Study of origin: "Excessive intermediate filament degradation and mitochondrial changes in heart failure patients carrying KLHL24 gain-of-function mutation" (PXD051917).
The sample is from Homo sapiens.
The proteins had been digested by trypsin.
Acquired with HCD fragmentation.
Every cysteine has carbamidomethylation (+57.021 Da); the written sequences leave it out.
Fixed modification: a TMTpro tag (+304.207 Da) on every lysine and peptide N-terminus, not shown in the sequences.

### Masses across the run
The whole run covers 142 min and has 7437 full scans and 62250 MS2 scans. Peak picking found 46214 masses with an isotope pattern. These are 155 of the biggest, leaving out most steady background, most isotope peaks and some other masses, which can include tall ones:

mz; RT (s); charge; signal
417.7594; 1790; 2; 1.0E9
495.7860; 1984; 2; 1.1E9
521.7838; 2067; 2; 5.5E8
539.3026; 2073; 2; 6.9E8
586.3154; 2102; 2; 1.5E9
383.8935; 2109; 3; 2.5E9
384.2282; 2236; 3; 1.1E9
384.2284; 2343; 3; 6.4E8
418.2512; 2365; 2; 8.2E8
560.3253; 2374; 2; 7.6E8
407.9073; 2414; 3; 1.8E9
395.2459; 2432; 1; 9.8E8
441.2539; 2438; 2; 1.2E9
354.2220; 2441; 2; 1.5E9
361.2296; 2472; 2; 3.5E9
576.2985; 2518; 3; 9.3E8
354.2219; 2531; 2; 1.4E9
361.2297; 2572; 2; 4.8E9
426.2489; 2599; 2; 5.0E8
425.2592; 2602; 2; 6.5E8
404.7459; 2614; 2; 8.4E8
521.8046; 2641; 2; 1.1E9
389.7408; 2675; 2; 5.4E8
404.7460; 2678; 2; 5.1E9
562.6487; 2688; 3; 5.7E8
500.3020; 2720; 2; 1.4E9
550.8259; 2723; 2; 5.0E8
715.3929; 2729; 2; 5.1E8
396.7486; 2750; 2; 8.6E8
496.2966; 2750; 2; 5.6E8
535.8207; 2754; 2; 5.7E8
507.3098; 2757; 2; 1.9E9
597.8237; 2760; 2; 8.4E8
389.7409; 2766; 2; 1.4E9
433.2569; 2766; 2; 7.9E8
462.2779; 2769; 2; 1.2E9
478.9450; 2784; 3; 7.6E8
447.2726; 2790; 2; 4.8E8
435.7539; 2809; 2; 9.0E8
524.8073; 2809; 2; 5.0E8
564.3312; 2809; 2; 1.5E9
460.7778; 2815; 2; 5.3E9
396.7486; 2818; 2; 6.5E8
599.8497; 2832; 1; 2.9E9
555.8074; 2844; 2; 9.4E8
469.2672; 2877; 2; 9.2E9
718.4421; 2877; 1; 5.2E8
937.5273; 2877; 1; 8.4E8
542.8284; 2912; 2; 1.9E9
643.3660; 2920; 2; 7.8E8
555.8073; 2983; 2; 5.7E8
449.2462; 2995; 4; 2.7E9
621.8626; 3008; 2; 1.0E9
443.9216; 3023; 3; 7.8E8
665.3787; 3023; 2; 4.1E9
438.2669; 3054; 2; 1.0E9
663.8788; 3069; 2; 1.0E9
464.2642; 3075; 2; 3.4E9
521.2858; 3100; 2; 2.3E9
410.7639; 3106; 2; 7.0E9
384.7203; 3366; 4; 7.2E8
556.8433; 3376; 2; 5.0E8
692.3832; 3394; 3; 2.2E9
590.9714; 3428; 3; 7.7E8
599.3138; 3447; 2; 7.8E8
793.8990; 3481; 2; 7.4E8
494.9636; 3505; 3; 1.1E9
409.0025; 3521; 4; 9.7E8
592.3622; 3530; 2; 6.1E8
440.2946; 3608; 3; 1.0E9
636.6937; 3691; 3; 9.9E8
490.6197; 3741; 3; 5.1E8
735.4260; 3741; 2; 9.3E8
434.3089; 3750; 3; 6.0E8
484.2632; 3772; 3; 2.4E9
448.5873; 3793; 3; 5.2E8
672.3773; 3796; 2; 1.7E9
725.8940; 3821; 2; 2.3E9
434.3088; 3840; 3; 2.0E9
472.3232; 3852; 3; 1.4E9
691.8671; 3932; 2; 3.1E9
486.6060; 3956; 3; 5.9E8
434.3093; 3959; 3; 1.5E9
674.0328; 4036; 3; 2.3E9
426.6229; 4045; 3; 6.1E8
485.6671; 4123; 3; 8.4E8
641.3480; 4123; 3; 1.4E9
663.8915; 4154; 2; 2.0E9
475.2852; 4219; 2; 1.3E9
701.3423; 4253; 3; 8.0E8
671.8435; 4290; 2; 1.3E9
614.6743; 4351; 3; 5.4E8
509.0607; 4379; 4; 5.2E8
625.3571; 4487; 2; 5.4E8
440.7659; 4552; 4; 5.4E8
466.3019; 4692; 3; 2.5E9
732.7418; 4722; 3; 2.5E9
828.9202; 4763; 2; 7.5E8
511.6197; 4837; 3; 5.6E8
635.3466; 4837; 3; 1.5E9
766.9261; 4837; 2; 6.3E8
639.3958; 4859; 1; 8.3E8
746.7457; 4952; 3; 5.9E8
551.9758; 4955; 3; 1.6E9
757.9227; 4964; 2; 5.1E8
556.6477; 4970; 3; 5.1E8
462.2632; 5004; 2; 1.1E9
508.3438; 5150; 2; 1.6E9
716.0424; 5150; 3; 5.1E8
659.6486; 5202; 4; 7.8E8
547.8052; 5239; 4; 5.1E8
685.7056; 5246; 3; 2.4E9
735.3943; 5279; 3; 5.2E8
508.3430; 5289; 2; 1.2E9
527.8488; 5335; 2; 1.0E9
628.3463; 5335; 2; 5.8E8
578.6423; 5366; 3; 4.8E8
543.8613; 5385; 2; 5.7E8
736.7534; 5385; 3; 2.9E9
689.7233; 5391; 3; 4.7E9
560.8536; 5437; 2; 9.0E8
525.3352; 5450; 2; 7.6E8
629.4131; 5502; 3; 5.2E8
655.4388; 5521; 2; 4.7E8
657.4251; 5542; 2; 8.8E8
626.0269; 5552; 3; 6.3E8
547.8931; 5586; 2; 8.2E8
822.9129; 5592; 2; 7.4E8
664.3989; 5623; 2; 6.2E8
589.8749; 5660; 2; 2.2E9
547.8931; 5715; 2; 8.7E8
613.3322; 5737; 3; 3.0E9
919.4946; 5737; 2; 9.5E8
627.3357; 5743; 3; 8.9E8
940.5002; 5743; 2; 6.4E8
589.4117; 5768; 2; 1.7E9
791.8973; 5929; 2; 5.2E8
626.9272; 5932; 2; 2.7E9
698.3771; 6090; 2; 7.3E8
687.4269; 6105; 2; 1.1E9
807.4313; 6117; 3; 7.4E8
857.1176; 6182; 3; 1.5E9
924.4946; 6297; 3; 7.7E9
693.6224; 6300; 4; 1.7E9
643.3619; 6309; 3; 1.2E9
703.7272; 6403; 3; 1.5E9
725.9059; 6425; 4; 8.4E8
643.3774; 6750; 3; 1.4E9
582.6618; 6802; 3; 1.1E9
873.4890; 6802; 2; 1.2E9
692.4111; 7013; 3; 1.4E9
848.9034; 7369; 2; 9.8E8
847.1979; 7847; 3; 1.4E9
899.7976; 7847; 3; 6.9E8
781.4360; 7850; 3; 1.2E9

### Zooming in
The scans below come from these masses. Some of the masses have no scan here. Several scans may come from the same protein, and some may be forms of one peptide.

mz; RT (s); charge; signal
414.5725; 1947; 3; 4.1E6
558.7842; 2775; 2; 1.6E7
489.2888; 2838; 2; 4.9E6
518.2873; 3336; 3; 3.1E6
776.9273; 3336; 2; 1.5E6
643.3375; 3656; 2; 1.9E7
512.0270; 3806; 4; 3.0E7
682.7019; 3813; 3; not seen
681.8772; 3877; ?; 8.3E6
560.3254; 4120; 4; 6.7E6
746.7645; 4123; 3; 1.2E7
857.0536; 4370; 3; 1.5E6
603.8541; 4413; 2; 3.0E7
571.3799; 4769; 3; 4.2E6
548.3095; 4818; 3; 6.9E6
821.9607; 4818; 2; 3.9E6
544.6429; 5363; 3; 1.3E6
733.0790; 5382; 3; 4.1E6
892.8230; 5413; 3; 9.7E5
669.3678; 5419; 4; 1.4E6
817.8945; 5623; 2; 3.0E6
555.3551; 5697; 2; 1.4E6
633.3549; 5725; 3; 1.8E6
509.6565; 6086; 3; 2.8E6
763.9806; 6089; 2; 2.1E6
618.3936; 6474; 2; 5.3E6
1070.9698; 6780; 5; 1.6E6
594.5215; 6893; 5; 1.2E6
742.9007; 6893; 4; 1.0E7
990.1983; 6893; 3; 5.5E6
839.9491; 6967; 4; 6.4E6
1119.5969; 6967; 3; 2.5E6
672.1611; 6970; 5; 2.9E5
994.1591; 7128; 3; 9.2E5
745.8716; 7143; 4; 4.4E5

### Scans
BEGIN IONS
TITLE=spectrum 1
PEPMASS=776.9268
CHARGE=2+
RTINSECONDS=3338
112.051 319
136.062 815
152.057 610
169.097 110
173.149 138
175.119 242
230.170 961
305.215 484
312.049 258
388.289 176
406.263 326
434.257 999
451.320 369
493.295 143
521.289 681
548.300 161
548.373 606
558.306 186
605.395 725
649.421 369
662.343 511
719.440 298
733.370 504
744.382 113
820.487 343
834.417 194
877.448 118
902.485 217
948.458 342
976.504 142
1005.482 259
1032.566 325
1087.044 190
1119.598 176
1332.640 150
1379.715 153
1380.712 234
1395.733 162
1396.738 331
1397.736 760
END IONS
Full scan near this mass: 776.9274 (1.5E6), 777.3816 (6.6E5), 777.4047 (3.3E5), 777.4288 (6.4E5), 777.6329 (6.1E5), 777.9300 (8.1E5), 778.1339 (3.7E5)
Ranking: {"ESPDTNGPK": "99%"}
Protein: A-kinase anchor protein 12 (AKAP12, Q02952)
Peak labels: {"305.215": "intact tag", "406.263": "a(1)", "434.257": "b(1)", "451.320": "y(1)", "493.295": "a(2)", "521.289": "b(2)", "548.373": "y(2)", "605.395": "y(3)", "719.440": "y(4)", "733.370": "b(4)", "820.487": "y(5)", "834.417": "b(5)", "948.458": "b(6)", "1005.482": "b(7)", "1032.566": "y(7)", "1119.598": "y(8)"}

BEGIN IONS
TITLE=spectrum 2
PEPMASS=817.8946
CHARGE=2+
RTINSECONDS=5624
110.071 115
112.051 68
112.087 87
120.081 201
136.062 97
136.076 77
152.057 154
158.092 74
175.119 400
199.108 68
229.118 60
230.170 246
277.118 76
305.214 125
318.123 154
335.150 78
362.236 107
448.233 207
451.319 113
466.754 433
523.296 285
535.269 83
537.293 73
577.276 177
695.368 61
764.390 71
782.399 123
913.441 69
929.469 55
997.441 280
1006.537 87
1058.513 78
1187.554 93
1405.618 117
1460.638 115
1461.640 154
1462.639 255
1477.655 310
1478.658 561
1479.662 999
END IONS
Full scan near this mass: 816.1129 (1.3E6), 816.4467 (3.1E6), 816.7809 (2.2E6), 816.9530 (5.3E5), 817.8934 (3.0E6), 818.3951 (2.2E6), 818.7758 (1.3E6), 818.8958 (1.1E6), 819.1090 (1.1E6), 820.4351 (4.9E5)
Ranking: {"GFEGSFEELCR": "99%"}
Protein: Long-chain-fatty-acid--CoA ligase 1 (ACSL1, P33121)
Peak labels: {"112.087": "immonium R-NH3", "120.081": "immonium F", "158.092": "y(1)-NH3", "175.119": "y(1)", "305.214": "intact tag", "318.123": "y(2)-NH3", "335.150": "y(2)", "362.236": "b(1)", "448.233": "y(3)", "577.276": "y(4)", "695.368": "b(4)", "764.390": "b(5)-H2O", "782.399": "b(5)", "929.469": "b(6)", "997.441": "y(8)", "1058.513": "b(7)", "1187.554": "b(8)"}

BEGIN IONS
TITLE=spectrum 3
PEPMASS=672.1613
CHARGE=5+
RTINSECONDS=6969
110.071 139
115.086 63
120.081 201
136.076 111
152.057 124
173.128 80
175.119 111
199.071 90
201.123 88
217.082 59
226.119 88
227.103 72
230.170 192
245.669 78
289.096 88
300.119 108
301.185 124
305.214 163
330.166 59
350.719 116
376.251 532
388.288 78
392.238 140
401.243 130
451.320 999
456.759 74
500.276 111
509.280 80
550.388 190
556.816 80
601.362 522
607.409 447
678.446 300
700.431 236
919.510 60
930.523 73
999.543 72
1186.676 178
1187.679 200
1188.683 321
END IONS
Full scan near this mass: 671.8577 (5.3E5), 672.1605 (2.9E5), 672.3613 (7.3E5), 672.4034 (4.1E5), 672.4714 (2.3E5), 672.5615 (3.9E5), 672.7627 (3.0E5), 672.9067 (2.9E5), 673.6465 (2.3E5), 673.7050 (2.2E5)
Ranking: {"APQVTESIESSELVTTCQAETLAGVK": "90%"}
Protein: A-kinase anchor protein 12 (AKAP12, Q02952)
Peak labels: {"173.128": "internal-VT-CO", "199.071": "internal-ES-H2O", "201.123": "internal-VT", "217.082": "internal-ES", "226.119": "internal-PQ", "289.096": "internal-CQ", "305.214": "intact tag", "330.166": "internal-VTE", "376.251": "b(1)", "451.320": "y(1)", "550.388": "y(2)", "601.362": "b(3)", "607.409": "y(3)", "678.446": "y(4)", "700.431": "b(4)", "930.523": "b(6)", "999.543": "b(7)-H2O"}

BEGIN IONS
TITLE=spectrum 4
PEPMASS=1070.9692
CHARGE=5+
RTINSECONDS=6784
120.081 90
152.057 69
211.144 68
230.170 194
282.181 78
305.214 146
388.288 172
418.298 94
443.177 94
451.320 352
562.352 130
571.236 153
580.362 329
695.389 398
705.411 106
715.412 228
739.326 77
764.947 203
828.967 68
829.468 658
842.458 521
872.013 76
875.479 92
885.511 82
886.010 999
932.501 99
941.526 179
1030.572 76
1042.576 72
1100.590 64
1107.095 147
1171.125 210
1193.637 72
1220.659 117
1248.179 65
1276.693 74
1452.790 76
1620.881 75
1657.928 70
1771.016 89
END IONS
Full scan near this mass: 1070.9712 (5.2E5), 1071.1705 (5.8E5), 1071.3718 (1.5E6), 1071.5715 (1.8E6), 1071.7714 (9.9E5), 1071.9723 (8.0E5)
Ranking: {"LSAEYEKVELPSEEQVSGSQGPSEEKPAPLATEVFDEK": "99%"}
Protein: A-kinase anchor protein 12 (AKAP12, Q02952)
Peak labels: {"120.081": "immonium F", "211.144": "internal-LP", "282.181": "internal-APL", "305.214": "intact tag", "418.298": "b(1)", "443.177": "internal-PSEE", "451.320": "y(1)", "562.352": "y(2)-H2O", "571.236": "internal-PSEEQ", "580.362": "y(2)", "695.389": "y(3)", "705.411": "b(4)", "715.412": "b(7)++", "764.947": "b(8)++", "829.468": "b(9)++", "842.458": "y(4)", "875.479": "internal-PSEEK", "886.010": "b(10)++", "941.526": "y(5)", "1042.576": "b(13)++", "1107.095": "b(14)++", "1171.125": "b(15)++", "1220.659": "b(16)++", "1248.179": "y(17)++", "1276.693": "y(18)++", "1452.790": "y(10)", "1620.881": "y(12)", "1657.928": "b(9)", "1771.016": "b(10)"}

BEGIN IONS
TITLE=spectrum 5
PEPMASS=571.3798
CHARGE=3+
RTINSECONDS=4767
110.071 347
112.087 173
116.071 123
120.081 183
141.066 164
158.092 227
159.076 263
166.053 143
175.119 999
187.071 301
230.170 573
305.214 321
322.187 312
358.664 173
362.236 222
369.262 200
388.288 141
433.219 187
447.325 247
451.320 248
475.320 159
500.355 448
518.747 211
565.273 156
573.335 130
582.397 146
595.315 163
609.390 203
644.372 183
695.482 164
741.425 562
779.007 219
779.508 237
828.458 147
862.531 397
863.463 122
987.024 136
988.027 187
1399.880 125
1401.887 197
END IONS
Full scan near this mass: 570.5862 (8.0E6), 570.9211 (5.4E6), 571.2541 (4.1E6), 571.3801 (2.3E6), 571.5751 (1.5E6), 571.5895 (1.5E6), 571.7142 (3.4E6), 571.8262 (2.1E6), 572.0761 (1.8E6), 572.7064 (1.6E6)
Ranking: {"KLPGVGTK": "90%"}
Protein: DNA polymerase beta (POLB, P06746)
Peak labels: {"305.214": "intact tag", "369.262": "b(1)++", "451.320": "y(1)", "609.390": "y(3)", "862.531": "y(6)"}

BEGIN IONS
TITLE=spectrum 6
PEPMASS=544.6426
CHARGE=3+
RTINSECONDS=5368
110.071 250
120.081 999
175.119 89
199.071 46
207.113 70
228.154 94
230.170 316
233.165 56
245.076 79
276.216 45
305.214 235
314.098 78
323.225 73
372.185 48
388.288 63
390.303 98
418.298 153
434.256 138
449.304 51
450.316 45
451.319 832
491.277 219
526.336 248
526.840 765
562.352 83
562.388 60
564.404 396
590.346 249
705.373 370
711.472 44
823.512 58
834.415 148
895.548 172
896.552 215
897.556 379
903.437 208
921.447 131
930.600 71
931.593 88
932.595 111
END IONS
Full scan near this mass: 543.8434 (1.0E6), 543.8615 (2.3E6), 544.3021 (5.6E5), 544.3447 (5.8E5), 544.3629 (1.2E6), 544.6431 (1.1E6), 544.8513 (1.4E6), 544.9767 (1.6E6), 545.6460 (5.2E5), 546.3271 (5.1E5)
Ranking: {"EGVDESFIK": "99%"}
Protein: HEAT repeat-containing protein 1 (HEATR1, Q9H583)
Peak labels: {"120.081": "immonium F", "245.076": "internal-DE", "305.214": "intact tag", "434.256": "b(1)", "451.319": "y(1)", "491.277": "b(2)", "562.352": "a(3)", "564.404": "y(2)", "590.346": "b(3)", "705.373": "b(4)", "711.472": "y(3)", "834.415": "b(5)", "903.437": "b(6)-H2O", "921.447": "b(6)"}

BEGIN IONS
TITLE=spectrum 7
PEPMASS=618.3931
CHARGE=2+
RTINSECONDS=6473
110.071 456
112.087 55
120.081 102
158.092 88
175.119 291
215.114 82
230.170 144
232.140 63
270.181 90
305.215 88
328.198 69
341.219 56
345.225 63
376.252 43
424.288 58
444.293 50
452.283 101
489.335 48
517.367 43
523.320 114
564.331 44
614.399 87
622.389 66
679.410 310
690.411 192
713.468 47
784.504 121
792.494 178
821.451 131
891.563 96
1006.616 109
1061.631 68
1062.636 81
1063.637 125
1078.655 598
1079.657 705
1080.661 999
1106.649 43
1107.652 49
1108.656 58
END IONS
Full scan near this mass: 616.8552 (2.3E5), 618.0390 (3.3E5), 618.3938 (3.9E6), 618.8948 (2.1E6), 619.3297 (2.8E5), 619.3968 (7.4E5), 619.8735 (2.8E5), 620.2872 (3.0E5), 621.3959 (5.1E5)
Ranking: {"FAVGIVIGR": "99%"}
Protein: Far upstream element-binding protein 3 (FUBP3, Q96I24) (or a close relative)
Peak labels: {"112.087": "immonium R-NH3", "120.081": "immonium F", "158.092": "y(1)-NH3", "175.119": "y(1)", "215.114": "y(2)-NH3", "232.140": "y(2)", "270.181": "internal-VGI", "305.215": "intact tag", "328.198": "y(3)-NH3", "341.219": "internal-AVGI", "345.225": "y(3)", "424.288": "a(1)", "444.293": "y(4)", "452.283": "b(1)", "523.320": "b(2)", "614.399": "y(6)", "622.389": "b(3)", "679.410": "b(4)", "713.468": "y(7)", "784.504": "y(8)", "792.494": "b(5)", "891.563": "b(6)"}

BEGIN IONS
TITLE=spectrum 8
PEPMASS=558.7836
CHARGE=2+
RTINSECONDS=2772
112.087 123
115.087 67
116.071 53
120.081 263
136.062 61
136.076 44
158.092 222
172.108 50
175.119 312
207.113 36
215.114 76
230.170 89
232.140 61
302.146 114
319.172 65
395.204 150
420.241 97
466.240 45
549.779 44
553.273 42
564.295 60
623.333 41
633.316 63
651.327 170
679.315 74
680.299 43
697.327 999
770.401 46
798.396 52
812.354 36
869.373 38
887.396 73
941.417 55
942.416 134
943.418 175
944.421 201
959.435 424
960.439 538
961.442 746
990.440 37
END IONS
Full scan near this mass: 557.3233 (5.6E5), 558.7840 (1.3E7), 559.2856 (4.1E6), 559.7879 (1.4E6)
Ranking: {"DGSSFSGR": "99%"}
Protein: Adipocyte plasma membrane-associated protein (APMAP, Q9HDC9)
Peak labels: {"112.087": "immonium R-NH3", "120.081": "immonium F", "158.092": "y(1)-NH3", "175.119": "y(1)", "215.114": "y(2)-NH3", "232.140": "y(2)", "302.146": "y(3)-NH3", "319.172": "y(3)", "420.241": "b(1)", "466.240": "y(4)", "549.779": "precursor-H2O++", "553.273": "y(5)", "564.295": "b(3)", "623.333": "a(4)", "633.316": "b(4)-H2O", "651.327": "b(4)", "679.315": "y(7)-H2O", "680.299": "y(7)-NH3", "697.327": "y(7)", "770.401": "a(5)", "798.396": "b(5)"}

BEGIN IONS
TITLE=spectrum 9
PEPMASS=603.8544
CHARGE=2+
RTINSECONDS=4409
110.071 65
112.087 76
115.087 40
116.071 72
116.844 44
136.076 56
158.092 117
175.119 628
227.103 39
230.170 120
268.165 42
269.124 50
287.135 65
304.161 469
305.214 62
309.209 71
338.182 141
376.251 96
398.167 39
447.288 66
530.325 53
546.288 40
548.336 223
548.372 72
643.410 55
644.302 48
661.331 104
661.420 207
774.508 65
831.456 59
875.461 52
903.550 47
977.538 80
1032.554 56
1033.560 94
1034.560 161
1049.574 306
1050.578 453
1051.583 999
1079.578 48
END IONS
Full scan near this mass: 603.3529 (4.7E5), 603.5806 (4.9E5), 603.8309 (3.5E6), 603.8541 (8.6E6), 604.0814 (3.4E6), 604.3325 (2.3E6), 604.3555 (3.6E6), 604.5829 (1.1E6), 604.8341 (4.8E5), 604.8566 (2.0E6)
Ranking: {"AATIIEER": "99%"}
Protein: A-kinase anchor protein 12 (AKAP12, Q02952)
Peak labels: {"112.087": "immonium R-NH3", "158.092": "y(1)-NH3", "175.119": "y(1)", "287.135": "y(2)-NH3", "304.161": "y(2)", "305.214": "intact tag", "376.251": "b(1)", "447.288": "b(2)", "530.325": "b(3)-H2O", "546.288": "y(4)", "548.336": "b(3)", "643.410": "b(4)-H2O", "661.420": "b(4)", "774.508": "b(5)", "831.456": "y(7)", "903.550": "b(6)"}

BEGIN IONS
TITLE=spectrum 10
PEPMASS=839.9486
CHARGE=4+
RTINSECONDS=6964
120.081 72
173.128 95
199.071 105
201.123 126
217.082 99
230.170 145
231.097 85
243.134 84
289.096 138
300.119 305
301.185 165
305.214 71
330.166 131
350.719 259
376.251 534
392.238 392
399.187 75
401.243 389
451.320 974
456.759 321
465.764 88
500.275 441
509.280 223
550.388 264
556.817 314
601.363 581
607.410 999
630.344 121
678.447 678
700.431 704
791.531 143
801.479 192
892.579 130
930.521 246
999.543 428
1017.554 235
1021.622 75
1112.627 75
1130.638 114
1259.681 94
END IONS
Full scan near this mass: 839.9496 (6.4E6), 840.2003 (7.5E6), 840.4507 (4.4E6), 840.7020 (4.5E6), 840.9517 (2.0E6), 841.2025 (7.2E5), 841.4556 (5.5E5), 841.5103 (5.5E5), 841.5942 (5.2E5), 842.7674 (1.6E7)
The same neutral mass as scan 3, in a different charge state and at about the same time. Recurring here: that scan's b(1), b(3), b(4), b(6), y(1), y(2), y(3) and y(4).
Ranking: {"APQVTESIESSELVTTCQAETLAGVK": "99%"}
Protein: A-kinase anchor protein 12 (AKAP12, Q02952)
Peak labels: {"173.128": "internal-VT-CO", "199.071": "internal-ES-H2O", "201.123": "internal-VT", "217.082": "internal-ES", "231.097": "internal-TE", "243.134": "internal-IE", "289.096": "internal-CQ", "305.214": "intact tag", "330.166": "internal-VTE", "376.251": "b(1)", "451.320": "y(1)", "550.388": "y(2)", "601.363": "b(3)", "607.410": "y(3)", "678.447": "y(4)", "700.431": "b(4)", "791.531": "y(5)", "801.479": "b(5)", "892.579": "y(6)", "930.521": "b(6)", "999.543": "b(7)-H2O", "1017.554": "b(7)", "1021.622": "y(7)", "1112.627": "b(8)-H2O", "1130.638": "b(8)", "1259.681": "b(9)"}

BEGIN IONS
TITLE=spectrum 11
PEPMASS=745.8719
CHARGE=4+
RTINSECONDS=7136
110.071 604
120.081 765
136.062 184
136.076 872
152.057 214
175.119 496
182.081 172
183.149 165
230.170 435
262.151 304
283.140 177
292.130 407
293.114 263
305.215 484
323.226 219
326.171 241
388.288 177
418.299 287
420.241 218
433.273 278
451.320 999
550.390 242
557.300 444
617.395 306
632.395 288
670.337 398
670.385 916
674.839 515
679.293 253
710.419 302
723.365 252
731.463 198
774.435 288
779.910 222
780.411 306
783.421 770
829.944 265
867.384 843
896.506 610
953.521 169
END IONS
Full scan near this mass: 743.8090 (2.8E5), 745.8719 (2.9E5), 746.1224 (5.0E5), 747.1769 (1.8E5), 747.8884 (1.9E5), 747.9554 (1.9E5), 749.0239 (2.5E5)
Ranking: {"LVDVEEMNYMAAEGEGEVCVK": "90%"}
Protein: Long-chain-fatty-acid--CoA ligase 1 (ACSL1, P33121)
Peak labels: {"136.076": "immonium Y", "305.215": "intact tag", "418.299": "b(1)", "451.320": "y(1)", "550.390": "y(2)", "632.395": "b(3)", "710.419": "y(3)", "731.463": "b(4)"}

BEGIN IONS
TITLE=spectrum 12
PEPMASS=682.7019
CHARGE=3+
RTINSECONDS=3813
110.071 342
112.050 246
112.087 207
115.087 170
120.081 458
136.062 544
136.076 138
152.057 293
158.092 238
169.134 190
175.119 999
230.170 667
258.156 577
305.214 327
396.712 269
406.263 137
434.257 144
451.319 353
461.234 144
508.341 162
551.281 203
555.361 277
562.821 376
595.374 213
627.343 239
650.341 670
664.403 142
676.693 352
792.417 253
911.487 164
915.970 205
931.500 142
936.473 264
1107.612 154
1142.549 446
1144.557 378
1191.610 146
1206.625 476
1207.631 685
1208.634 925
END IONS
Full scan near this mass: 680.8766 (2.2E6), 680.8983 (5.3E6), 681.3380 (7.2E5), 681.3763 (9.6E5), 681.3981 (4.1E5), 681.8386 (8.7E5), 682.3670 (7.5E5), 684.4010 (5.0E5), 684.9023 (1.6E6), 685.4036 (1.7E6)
Ranking: {"TRDDEPVCGRPLGIR selected as M+1": "90%"}
Protein: Adipocyte plasma membrane-associated protein (APMAP, Q9HDC9)
Peak labels: {"112.087": "immonium R-NH3", "158.092": "y(1)-NH3", "175.119": "y(1)", "305.214": "intact tag", "396.712": "b(4)++", "406.263": "b(1)", "461.234": "b(5)++", "555.361": "y(5)", "562.821": "y(10)++", "627.343": "y(11)++", "676.693": "precursor-NH3+++", "792.417": "b(4)", "911.487": "y(8)-NH3", "1107.612": "y(10)-NH3"}

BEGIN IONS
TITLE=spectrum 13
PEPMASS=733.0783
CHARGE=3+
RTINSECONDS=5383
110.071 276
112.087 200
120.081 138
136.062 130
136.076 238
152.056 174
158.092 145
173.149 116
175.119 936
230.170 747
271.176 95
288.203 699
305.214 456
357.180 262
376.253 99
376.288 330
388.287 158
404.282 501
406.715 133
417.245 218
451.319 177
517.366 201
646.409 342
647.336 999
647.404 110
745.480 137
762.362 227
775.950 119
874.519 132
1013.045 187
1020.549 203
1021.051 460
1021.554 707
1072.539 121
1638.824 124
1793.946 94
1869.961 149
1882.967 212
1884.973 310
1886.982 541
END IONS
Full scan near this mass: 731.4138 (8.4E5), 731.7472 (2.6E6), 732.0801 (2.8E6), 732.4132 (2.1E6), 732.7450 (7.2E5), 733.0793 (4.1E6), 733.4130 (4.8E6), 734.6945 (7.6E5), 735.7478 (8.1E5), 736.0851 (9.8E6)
Ranking: {"VLEVEKEDTEELR": "99%"}
Protein: G patch domain-containing protein 8 (GPATCH8, Q9UKJ3)
Peak labels: {"112.087": "immonium R-NH3", "158.092": "y(1)-NH3", "175.119": "y(1)", "271.176": "y(2)-NH3", "288.203": "y(2)", "305.214": "intact tag", "376.288": "a(1)", "404.282": "b(1)", "417.245": "y(3)", "517.366": "b(2)", "646.409": "b(3)", "647.336": "y(5)", "745.480": "b(4)", "762.362": "y(6)", "775.950": "b(8)++", "874.519": "b(5)", "1793.946": "y(12)"}

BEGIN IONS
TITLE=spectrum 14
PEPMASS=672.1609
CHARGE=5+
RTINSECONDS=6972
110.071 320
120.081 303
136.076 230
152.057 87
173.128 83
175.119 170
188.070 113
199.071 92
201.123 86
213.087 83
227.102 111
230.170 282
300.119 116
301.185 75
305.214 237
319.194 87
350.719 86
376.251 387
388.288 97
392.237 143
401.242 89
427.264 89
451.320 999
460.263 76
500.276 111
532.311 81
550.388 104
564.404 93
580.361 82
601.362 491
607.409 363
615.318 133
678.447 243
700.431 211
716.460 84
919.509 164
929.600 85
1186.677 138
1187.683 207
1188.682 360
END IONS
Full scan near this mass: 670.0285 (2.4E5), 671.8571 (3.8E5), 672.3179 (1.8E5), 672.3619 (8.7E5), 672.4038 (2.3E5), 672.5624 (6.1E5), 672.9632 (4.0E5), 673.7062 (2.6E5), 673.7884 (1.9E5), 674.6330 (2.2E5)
The same precursor as scan 3 and at about the same time. Shared peaks include that scan's b(1), b(3), b(4), y(1), y(2), y(3) and y(4).
Ranking: {"APQVTESIESSELVTTCQAETLAGVK": "90%"}
Protein: A-kinase anchor protein 12 (AKAP12, Q02952)
Peak labels: {"305.214": "intact tag", "376.251": "b(1)", "451.320": "y(1)", "550.388": "y(2)", "601.362": "b(3)", "607.409": "y(3)", "678.447": "y(4)", "700.431": "b(4)"}

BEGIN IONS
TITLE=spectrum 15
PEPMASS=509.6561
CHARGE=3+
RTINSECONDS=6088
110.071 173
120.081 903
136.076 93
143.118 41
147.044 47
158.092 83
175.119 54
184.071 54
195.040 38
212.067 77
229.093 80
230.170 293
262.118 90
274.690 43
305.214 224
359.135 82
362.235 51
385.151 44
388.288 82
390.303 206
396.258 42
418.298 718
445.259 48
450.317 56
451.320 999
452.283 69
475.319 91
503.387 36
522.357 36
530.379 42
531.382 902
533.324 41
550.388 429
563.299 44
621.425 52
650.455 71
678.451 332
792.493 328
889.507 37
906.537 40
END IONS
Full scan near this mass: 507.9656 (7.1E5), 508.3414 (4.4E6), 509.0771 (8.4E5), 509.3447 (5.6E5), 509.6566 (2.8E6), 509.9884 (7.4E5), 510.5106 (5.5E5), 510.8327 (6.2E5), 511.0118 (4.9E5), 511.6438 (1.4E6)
Ranking: {"ILFNNAVK": "99%"}
Protein: Asparagine synthetase [glutamine-hydrolyzing] (ASNS, P08243)
Peak labels: {"120.081": "immonium F", "229.093": "internal-NN", "262.118": "internal-FN", "305.214": "intact tag", "390.303": "a(1)", "418.298": "b(1)", "451.320": "y(1)", "503.387": "a(2)", "531.382": "b(2)", "550.388": "y(2)", "621.425": "y(3)", "650.455": "a(3)", "678.451": "b(3)", "792.493": "b(4)", "889.507": "b(5)-NH3", "906.537": "b(5)"}

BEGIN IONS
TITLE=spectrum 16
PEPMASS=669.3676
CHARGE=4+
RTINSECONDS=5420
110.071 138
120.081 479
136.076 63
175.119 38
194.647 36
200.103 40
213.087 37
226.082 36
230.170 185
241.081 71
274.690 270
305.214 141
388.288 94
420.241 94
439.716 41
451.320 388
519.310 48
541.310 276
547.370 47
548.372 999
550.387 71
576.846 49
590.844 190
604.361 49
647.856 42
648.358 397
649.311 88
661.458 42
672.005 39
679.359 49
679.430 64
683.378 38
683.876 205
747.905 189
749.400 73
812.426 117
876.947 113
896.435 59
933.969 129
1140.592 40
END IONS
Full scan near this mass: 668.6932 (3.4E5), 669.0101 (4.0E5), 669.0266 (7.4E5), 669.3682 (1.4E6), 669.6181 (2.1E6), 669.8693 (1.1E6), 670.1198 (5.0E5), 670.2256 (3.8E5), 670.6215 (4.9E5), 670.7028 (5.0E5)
Ranking: {"DNDKVDAQEENFLPK": "99%"}
Protein: Extracellular sulfatase Sulf-2 (SULF2, Q8IWU5)
Peak labels: {"120.081": "immonium F", "200.103": "internal-AQ", "274.690": "y(2)++", "305.214": "intact tag", "420.241": "b(1)", "451.320": "y(1)", "541.310": "b(4)++", "548.372": "y(2)", "590.844": "b(5)++", "648.358": "b(6)++", "649.311": "b(3)", "661.458": "y(3)", "683.876": "b(7)++", "747.905": "b(8)++", "812.426": "b(9)++", "876.947": "b(10)++", "933.969": "b(11)++"}

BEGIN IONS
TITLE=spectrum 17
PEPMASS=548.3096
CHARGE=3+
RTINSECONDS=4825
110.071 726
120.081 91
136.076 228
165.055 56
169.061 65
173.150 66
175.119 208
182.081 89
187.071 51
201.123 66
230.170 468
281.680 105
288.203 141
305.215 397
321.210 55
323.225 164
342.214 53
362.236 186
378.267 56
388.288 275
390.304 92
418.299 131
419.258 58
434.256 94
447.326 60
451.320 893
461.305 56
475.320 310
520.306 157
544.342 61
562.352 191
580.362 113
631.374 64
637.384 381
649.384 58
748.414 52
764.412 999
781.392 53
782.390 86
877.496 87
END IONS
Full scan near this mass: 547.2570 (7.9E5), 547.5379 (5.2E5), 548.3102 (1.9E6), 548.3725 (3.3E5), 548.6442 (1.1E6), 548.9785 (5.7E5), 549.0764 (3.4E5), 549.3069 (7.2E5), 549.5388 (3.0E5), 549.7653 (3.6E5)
Ranking: {"GLSSDLEGEK": "99%"}
Protein: A-kinase anchor protein 12 (AKAP12, Q02952)
Peak labels: {"169.061": "internal-EG-H2O", "187.071": "internal-EG", "201.123": "internal-LS", "281.680": "y(2)-H2O++", "305.215": "intact tag", "362.236": "b(1)", "447.326": "a(2)", "451.320": "y(1)", "475.320": "b(2)", "544.342": "b(3)-H2O", "562.352": "b(3)", "580.362": "y(2)", "631.374": "b(4)-H2O", "637.384": "y(3)", "649.384": "b(4)", "748.414": "y(4)-H2O", "764.412": "b(5)", "877.496": "b(6)"}

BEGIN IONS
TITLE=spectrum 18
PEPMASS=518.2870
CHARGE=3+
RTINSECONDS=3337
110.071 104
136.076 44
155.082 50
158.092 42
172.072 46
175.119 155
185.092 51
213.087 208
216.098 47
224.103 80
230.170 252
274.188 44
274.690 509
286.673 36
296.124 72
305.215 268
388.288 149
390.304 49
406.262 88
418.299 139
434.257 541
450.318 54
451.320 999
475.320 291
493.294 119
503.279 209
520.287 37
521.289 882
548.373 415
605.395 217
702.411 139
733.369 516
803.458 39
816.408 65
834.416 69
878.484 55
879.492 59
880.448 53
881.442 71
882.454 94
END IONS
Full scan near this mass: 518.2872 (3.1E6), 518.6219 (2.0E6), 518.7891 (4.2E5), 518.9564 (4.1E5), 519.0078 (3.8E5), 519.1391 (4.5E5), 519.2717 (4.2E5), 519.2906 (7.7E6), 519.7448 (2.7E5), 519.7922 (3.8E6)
The same neutral mass as scan 1, in a different charge state and at about the same time. Recurring here: scan 1's b(1), b(2), b(4), b(5), y(1), y(2) and y(3).
Ranking: {"ESPDTNGPK": "99%"}
Protein: A-kinase anchor protein 12 (AKAP12, Q02952)
Peak labels: {"155.082": "internal-GP", "172.072": "internal-NG", "185.092": "internal-SP", "213.087": "internal-PD", "216.098": "internal-TN", "274.690": "y(2)++", "305.215": "intact tag", "406.262": "a(1)", "434.257": "b(1)", "451.320": "y(1)", "493.294": "a(2)", "503.279": "b(2)-H2O", "521.289": "b(2)", "548.373": "y(2)", "605.395": "y(3)", "702.411": "y(4)-NH3", "733.369": "b(4)", "803.458": "y(5)-NH3", "816.408": "b(5)-H2O", "834.416": "b(5)"}

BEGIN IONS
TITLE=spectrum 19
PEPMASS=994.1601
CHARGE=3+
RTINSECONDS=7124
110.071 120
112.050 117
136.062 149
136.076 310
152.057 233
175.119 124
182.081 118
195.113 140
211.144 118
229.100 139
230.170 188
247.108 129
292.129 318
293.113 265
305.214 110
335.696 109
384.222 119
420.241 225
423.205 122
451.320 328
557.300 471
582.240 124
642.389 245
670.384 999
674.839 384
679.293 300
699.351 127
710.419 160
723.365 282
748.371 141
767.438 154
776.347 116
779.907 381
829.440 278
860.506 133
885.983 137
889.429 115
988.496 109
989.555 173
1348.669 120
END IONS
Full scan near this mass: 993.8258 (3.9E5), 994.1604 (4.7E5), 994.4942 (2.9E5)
Ranking: {"LVDVEEMNYMAAEGEGEVCVK": "60%"}
Protein: Long-chain-fatty-acid--CoA ligase 1 (ACSL1, P33121), if the peptide is right
Peak labels: {"136.076": "immonium Y", "305.214": "intact tag", "451.320": "y(1)", "710.419": "y(3)", "860.506": "b(5)", "988.496": "precursor-NH3+++", "989.555": "b(6)"}

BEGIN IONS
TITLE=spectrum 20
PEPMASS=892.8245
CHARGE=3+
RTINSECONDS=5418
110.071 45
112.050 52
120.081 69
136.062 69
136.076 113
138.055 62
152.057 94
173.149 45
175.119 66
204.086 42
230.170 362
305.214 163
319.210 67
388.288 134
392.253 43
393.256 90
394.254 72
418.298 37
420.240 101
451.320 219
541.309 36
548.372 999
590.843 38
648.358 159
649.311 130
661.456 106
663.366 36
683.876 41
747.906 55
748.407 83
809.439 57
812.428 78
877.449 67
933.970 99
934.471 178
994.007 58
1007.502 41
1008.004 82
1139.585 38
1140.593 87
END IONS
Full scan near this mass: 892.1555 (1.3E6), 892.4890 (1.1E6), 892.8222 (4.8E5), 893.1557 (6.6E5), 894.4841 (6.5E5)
Ranking: {"DNDKVDAQEENFLPK selected as M+2": "99%"}
Protein: Extracellular sulfatase Sulf-2 (SULF2, Q8IWU5)
Peak labels: {"120.081": "immonium F", "305.214": "intact tag", "420.240": "b(1)", "451.320": "y(1)", "541.309": "b(4)++", "548.372": "y(2)", "590.843": "b(5)++", "648.358": "b(6)++", "649.311": "b(3)", "661.456": "y(3)", "683.876": "b(7)++", "747.906": "b(8)++", "748.407": "b(8)++ isotope", "812.428": "b(9)++", "933.970": "b(11)++", "934.471": "b(11)++ isotope", "1007.502": "b(12)++", "1008.004": "b(12)++ isotope"}

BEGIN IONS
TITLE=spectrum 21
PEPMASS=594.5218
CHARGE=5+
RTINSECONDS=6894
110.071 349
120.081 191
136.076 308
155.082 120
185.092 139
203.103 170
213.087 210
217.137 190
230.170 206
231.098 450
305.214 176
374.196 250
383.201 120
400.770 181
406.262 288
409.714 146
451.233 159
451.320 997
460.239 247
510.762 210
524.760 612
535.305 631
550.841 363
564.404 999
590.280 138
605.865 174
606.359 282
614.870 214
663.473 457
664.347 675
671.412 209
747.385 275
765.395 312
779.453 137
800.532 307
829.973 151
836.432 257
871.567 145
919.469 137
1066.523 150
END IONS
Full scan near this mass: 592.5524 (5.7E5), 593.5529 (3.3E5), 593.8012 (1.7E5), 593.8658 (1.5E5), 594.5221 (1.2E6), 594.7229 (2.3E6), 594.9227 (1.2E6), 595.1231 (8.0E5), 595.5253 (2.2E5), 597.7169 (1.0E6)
Ranking: {"TEETATEMLTSELQTQAHVIK": "99%"}
Protein: A-kinase anchor protein 12 (AKAP12, Q02952)
Peak labels: {"110.071": "immonium H", "203.103": "internal-ET-CO", "213.087": "internal-ET-H2O", "231.098": "internal-ET", "305.214": "intact tag", "400.770": "y(4)++", "406.262": "b(1)", "451.320": "y(1)", "535.305": "b(2)", "550.841": "y(7)++", "564.404": "y(2)", "605.865": "y(8)-H2O++", "606.359": "y(8)-NH3++", "614.870": "y(8)++", "663.473": "y(3)", "664.347": "b(3)", "671.412": "y(9)++", "747.385": "b(4)-H2O", "765.395": "b(4)", "779.453": "y(11)++", "800.532": "y(4)", "829.973": "y(12)++", "836.432": "b(5)", "871.567": "y(5)", "919.469": "b(6)-H2O", "1066.523": "b(7)"}

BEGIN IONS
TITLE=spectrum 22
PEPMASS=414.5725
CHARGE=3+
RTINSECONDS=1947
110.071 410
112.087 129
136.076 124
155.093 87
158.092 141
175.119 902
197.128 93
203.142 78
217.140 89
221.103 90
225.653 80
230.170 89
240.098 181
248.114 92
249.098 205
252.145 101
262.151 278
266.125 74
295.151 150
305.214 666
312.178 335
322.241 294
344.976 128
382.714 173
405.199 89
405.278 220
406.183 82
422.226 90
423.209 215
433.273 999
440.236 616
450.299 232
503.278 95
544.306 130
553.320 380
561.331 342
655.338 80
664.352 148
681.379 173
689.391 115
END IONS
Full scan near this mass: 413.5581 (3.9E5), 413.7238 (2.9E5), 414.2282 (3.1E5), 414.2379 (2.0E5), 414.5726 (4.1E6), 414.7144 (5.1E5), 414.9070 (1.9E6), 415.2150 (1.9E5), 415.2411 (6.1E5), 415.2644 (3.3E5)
Ranking: {"QQQLQHR": "80%", "QQQIQHR": "15%"}
Mass alone cannot separate the I and L versions.
Protein: Histone acetyltransferase p300 (EP300, Q09472) (or a close relative)
Peak labels (first sequence): {"110.071": "immonium H", "112.087": "immonium R-NH3", "158.092": "y(1)-NH3", "175.119": "y(1)", "266.125": "internal-QH", "295.151": "y(2)-NH3", "305.214": "intact tag", "312.178": "y(2)", "405.278": "a(1)", "422.226": "y(3)-H2O", "423.209": "y(3)-NH3", "433.273": "b(1)", "440.236": "y(3)", "544.306": "b(2)-NH3", "553.320": "y(4)", "561.331": "b(2)", "664.352": "y(5)-NH3", "681.379": "y(5)", "689.391": "b(3)"}

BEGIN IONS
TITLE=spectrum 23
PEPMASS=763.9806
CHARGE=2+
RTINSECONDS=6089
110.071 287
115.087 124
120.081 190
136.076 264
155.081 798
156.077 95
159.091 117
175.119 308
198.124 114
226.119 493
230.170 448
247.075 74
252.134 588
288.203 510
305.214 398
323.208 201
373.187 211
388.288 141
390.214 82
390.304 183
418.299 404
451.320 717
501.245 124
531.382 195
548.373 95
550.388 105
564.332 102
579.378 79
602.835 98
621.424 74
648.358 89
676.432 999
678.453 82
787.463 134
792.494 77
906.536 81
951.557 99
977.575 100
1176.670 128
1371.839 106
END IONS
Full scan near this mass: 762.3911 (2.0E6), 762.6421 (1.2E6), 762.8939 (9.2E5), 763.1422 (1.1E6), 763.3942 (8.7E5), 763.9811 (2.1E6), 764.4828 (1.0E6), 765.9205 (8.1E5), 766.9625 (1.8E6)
Same neutral mass as scan 15, at another charge and at about the same time. Recurring here: scan 15's b(1), b(2), b(3), b(4), b(5), y(1), y(2) and y(3).
Ranking: {"ILFNNAVK": "99%"}
Protein: Asparagine synthetase [glutamine-hydrolyzing] (ASNS, P08243)
Peak labels: {"120.081": "immonium F", "305.214": "intact tag", "390.304": "a(1)", "418.299": "b(1)", "451.320": "y(1)", "531.382": "b(2)", "550.388": "y(2)", "621.424": "y(3)", "678.453": "b(3)", "792.494": "b(4)", "906.536": "b(5)", "977.575": "b(6)"}

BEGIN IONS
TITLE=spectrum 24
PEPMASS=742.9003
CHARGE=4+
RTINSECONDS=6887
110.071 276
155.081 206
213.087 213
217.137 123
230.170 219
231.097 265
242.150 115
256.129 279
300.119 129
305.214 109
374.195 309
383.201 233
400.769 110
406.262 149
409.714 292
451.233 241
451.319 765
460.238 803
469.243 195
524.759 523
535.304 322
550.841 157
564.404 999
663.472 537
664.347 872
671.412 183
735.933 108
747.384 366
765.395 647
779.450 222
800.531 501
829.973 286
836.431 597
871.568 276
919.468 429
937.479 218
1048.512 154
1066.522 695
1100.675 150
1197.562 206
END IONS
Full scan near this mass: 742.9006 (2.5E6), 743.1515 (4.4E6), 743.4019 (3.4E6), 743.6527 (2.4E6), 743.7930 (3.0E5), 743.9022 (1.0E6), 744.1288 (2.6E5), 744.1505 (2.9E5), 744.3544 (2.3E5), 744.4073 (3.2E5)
Same neutral mass as scan 21, at another charge and at about the same time. The peaks in common include scan 21's y(3), y(4), y(4)++, y(5), y(7)++, y(9)++, y(11)++ and y(12)++.
Ranking: {"TEETATEMLTSELQTQAHVIK": "99%"}
Protein: A-kinase anchor protein 12 (AKAP12, Q02952)
Peak labels: {"110.071": "immonium H", "213.087": "internal-ET-H2O", "231.097": "internal-ET", "242.150": "internal-LQ", "305.214": "intact tag", "400.769": "y(4)++", "406.262": "b(1)", "451.319": "y(1)", "535.304": "b(2)", "550.841": "y(7)++", "564.404": "y(2)", "663.472": "y(3)", "664.347": "b(3)", "671.412": "y(9)++", "735.933": "y(10)++", "747.384": "b(4)-H2O", "765.395": "b(4)", "779.450": "y(11)++", "800.531": "y(4)", "829.973": "y(12)++", "836.431": "b(5)", "871.568": "y(5)", "919.468": "b(6)-H2O", "937.479": "b(6)", "1048.512": "b(7)-H2O", "1066.522": "b(7)", "1100.675": "y(7)", "1197.562": "b(8)"}

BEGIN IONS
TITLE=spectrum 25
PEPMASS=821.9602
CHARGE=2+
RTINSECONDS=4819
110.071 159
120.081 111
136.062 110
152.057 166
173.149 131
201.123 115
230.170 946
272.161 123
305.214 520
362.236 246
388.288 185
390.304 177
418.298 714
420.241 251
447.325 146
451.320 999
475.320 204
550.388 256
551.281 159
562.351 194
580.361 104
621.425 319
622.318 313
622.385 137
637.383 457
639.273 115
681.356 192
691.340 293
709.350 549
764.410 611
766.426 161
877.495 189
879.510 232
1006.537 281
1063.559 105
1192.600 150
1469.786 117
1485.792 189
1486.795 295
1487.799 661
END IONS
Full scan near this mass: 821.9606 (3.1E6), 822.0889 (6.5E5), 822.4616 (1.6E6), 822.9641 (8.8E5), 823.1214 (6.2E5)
The same neutral mass as scan 17, in a different charge state and at about the same time. Recurring here: scan 17's b(1), b(2), b(3), b(5), b(6), y(1), y(2) and y(3).
Ranking: {"GLSSDLEGEK": "99%"}
Protein: A-kinase anchor protein 12 (AKAP12, Q02952)
Peak labels: {"305.214": "intact tag", "362.236": "b(1)", "447.325": "a(2)", "451.320": "y(1)", "475.320": "b(2)", "562.351": "b(3)", "580.361": "y(2)", "637.383": "y(3)", "764.410": "b(5)", "766.426": "y(4)", "877.495": "b(6)", "879.510": "y(5)", "1006.537": "b(7)", "1063.559": "b(8)", "1192.600": "b(9)"}

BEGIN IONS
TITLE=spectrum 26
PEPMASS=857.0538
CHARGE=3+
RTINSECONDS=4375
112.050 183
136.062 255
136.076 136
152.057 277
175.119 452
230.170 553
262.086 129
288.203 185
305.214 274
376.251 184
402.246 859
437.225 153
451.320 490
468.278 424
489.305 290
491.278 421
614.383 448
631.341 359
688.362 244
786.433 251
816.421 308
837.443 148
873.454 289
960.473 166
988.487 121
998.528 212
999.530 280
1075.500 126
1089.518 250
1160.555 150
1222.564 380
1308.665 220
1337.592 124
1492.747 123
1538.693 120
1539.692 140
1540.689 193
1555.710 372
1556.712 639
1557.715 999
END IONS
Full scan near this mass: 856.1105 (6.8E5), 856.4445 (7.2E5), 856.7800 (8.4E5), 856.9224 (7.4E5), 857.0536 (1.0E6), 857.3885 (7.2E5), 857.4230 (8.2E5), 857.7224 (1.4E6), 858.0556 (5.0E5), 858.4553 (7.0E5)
Ranking: {"YYGQGSEACTCDSGDYK": "99%"}
Protein: Extracellular sulfatase Sulf-2 (SULF2, Q8IWU5)
Peak labels: {"136.076": "immonium Y", "305.214": "intact tag", "451.320": "y(1)", "468.278": "b(1)", "614.383": "y(2)", "631.341": "b(2)", "688.362": "b(3)", "786.433": "y(4)", "816.421": "b(4)", "960.473": "b(6)", "988.487": "y(6)", "1089.518": "b(7)", "1160.555": "b(8)"}

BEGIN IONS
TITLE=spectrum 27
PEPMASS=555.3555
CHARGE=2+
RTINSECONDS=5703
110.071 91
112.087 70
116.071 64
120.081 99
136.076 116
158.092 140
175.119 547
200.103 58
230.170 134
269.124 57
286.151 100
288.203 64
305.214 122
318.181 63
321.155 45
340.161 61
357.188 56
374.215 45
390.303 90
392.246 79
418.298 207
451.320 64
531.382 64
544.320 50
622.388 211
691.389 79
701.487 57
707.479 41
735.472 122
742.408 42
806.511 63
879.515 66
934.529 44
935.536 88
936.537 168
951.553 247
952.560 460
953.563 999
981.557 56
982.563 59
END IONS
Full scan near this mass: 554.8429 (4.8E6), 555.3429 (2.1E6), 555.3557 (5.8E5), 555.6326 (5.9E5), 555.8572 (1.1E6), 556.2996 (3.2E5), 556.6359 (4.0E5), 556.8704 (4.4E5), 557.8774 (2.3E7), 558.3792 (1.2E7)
Ranking: {"LIGFSIR": "45%", "LLIGAYR": "20%", "ILLGAYR": "20%"}
Peak labels (first sequence): {"112.087": "immonium R-NH3", "120.081": "immonium F", "158.092": "y(1)-NH3", "175.119": "y(1)", "288.203": "y(2)", "305.214": "intact tag", "318.181": "internal-IGF", "390.303": "a(1)", "418.298": "b(1)", "531.382": "b(2)", "707.479": "a(4)", "735.472": "b(4)"}

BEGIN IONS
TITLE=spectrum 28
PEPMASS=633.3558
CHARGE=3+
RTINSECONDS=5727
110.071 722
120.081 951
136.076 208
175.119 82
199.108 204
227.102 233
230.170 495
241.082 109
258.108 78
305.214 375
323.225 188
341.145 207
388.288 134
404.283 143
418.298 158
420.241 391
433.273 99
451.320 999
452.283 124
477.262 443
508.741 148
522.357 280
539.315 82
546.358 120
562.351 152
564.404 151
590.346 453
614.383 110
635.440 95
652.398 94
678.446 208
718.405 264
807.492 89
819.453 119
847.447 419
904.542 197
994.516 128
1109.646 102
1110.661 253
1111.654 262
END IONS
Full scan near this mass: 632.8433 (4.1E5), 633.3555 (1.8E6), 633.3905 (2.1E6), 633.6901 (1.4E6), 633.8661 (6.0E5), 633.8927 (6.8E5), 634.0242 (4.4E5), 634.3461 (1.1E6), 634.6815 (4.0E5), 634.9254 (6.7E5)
Ranking: {"VDAQEENFLPK": "95%"}
Protein: Extracellular sulfatase Sulf-2 (SULF2, Q8IWU5)
Peak labels: {"120.081": "immonium F", "305.214": "intact tag", "404.283": "b(1)", "451.320": "y(1)", "562.351": "a(3)", "590.346": "b(3)", "718.405": "b(4)", "819.453": "a(5)", "847.447": "b(5)"}

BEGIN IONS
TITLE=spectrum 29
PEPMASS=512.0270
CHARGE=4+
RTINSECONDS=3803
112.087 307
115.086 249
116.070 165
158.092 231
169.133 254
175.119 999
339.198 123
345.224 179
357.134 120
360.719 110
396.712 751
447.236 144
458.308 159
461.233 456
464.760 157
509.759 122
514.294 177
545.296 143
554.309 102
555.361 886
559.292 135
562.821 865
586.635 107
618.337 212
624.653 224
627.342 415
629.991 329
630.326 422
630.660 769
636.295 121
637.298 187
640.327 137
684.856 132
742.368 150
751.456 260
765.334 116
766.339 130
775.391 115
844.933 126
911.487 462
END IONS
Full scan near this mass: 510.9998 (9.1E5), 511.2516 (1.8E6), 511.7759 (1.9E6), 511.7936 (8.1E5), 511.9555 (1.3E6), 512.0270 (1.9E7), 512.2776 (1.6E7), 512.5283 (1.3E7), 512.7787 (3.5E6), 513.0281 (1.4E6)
Ranking: {"TRDDEPVCGRPLGIR": "99%"}
Protein: Adipocyte plasma membrane-associated protein (APMAP, Q9HDC9)
Peak labels: {"112.087": "immonium R-NH3", "158.092": "y(1)-NH3", "175.119": "y(1)", "339.198": "b(3)++", "345.224": "y(3)", "396.712": "b(4)++", "458.308": "y(4)", "461.233": "b(5)++", "464.760": "y(8)++", "509.759": "b(6)++", "514.294": "y(9)++", "554.309": "y(10)-NH3++", "555.361": "y(5)", "559.292": "b(7)++", "562.821": "y(10)++", "586.635": "b(13)+++", "618.337": "y(11)-H2O++", "627.342": "y(11)++", "684.856": "y(12)++", "742.368": "y(13)++", "751.456": "y(7)-NH3", "775.391": "b(4)-NH3", "911.487": "y(8)-NH3"}

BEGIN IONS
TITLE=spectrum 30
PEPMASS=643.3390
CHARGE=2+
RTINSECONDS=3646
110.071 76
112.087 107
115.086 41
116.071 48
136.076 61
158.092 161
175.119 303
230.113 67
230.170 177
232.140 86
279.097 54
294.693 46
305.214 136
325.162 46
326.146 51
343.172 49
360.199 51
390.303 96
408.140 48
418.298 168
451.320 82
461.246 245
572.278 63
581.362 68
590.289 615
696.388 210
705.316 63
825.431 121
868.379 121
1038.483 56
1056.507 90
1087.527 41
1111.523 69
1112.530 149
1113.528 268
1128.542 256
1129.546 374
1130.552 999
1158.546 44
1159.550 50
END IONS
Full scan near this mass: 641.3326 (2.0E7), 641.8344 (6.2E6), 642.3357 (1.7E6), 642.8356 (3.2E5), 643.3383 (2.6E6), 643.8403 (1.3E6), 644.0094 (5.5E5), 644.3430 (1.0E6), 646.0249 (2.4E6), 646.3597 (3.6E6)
Ranking: {"IYDETQGR": "99%"}
Protein: Structural maintenance of chromosomes flexible hinge domain-containing protein 1 (SMCHD1, A6NHR9)
Peak labels: {"112.087": "immonium R-NH3", "136.076": "immonium Y", "158.092": "y(1)-NH3", "175.119": "y(1)", "230.113": "internal-TQ", "232.140": "y(2)", "279.097": "internal-YD", "305.214": "intact tag", "343.172": "y(3)-NH3", "360.199": "y(3)", "390.303": "a(1)", "408.140": "internal-YDE", "418.298": "b(1)", "461.246": "y(4)", "572.278": "y(5)-H2O", "581.362": "b(2)", "590.289": "y(5)", "696.388": "b(3)", "705.316": "y(6)", "825.431": "b(4)", "868.379": "y(7)"}

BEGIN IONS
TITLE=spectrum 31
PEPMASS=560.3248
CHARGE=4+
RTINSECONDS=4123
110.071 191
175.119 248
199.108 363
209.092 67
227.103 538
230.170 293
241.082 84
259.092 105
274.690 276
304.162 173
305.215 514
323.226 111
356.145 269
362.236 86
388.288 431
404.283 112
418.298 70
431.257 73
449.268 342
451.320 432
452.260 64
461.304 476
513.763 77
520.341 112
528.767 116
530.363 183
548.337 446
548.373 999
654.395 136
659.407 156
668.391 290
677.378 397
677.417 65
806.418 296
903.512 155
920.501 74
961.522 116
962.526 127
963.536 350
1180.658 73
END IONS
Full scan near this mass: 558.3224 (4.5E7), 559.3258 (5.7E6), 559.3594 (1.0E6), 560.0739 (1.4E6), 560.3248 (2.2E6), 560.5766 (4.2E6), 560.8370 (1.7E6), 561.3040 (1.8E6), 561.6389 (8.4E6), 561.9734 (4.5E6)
Ranking: {"GSVEEPKPEEPK": "99%"}
Protein: A-kinase anchor protein 12 (AKAP12, Q02952)
Peak labels: {"199.108": "internal-EP-CO", "209.092": "internal-EP-H2O", "227.103": "internal-EP", "241.082": "internal-EE-H2O", "259.092": "internal-EE", "274.690": "y(2)++", "305.215": "intact tag", "356.145": "internal-EEP", "362.236": "b(1)", "431.257": "b(2)-H2O", "449.268": "b(2)", "451.320": "y(1)", "452.260": "y(5)++", "520.341": "a(3)", "530.363": "y(2)-H2O", "548.337": "b(3)", "548.373": "y(2)", "659.407": "y(3)-H2O", "668.391": "b(7)++", "677.378": "b(4)", "677.417": "y(3)", "806.418": "b(5)", "903.512": "y(5)"}

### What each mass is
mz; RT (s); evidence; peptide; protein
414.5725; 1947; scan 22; QQQLQHR (I or L uncertain); EP300 (or a close relative)
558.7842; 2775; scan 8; DGSSFSGR; APMAP
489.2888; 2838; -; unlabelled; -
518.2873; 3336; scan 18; ESPDTNGPK; AKAP12
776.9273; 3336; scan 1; ESPDTNGPK; AKAP12
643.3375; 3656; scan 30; IYDETQGR; SMCHD1
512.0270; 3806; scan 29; TRDDEPVCGRPLGIR; APMAP
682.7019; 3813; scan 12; TRDDEPVCGRPLGIR selected as M+1; APMAP
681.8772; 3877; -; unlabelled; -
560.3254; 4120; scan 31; GSVEEPKPEEPK; AKAP12
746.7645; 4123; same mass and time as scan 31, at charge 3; GSVEEPKPEEPK; AKAP12
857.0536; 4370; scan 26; YYGQGSEACTCDSGDYK; SULF2
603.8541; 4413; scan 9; AATIIEER; AKAP12
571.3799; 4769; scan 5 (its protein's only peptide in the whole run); KLPGVGTK; POLB (rests on one peptide)
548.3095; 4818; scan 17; GLSSDLEGEK; AKAP12
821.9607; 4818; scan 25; GLSSDLEGEK; AKAP12
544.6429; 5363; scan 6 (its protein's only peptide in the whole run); EGVDESFIK; HEATR1 (rests on one peptide)
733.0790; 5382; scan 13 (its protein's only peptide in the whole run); VLEVEKEDTEELR; GPATCH8 (rests on one peptide)
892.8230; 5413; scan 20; DNDKVDAQEENFLPK selected as M+2; SULF2
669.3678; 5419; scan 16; DNDKVDAQEENFLPK; SULF2
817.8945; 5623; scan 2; GFEGSFEELCR; ACSL1
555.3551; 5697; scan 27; LIGFSIR (only a guess); -
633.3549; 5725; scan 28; VDAQEENFLPK; SULF2
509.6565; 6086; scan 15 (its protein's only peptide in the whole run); ILFNNAVK; ASNS (rests on one peptide)
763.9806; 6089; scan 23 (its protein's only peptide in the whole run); ILFNNAVK; ASNS (rests on one peptide)
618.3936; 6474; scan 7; FAVGIVIGR; FUBP3 (or a close relative)
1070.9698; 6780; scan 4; LSAEYEKVELPSEEQVSGSQGPSEEKPAPLATEVFDEK; AKAP12
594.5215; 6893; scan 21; TEETATEMLTSELQTQAHVIK; AKAP12
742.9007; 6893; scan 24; TEETATEMLTSELQTQAHVIK; AKAP12
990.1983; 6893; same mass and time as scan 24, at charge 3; TEETATEMLTSELQTQAHVIK; AKAP12
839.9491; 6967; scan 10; APQVTESIESSELVTTCQAETLAGVK; AKAP12
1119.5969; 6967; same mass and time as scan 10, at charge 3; APQVTESIESSELVTTCQAETLAGVK; AKAP12
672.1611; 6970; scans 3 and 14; APQVTESIESSELVTTCQAETLAGVK; AKAP12
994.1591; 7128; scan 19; LVDVEEMNYMAAEGEGEVCVK (uncertain); ACSL1, if the peptide is right
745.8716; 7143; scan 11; LVDVEEMNYMAAEGEGEVCVK; ACSL1

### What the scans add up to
- Scans 1, 3, 4, 9, 10, 14, 17, 18, 21, 24, 25 and 31: 7 peptides of A-kinase anchor protein 12 (AKAP12, Q02952). These scans cover residues 370-407, 659-670, 902-909, 1123-1148, 1495-1504, 1564-1584 and 1726-1734 of its 1782 residues.
- Scans 2 and 11: 2 peptides of Long-chain-fatty-acid--CoA ligase 1 (ACSL1, P33121). These scans cover residues 491-511 and 616-626 of its 698 residues. Scan 19 may belong here too.
- Scans 8, 12 and 29: 2 peptides of Adipocyte plasma membrane-associated protein (APMAP, Q9HDC9). These scans cover residues 30-37 and 142-156 of its 416 residues.
- Scans 16, 20, 26 and 28: 3 peptides of Extracellular sulfatase Sulf-2 (SULF2, Q8IWU5). These scans cover residues 424-438 and 496-512 of its 870 residues.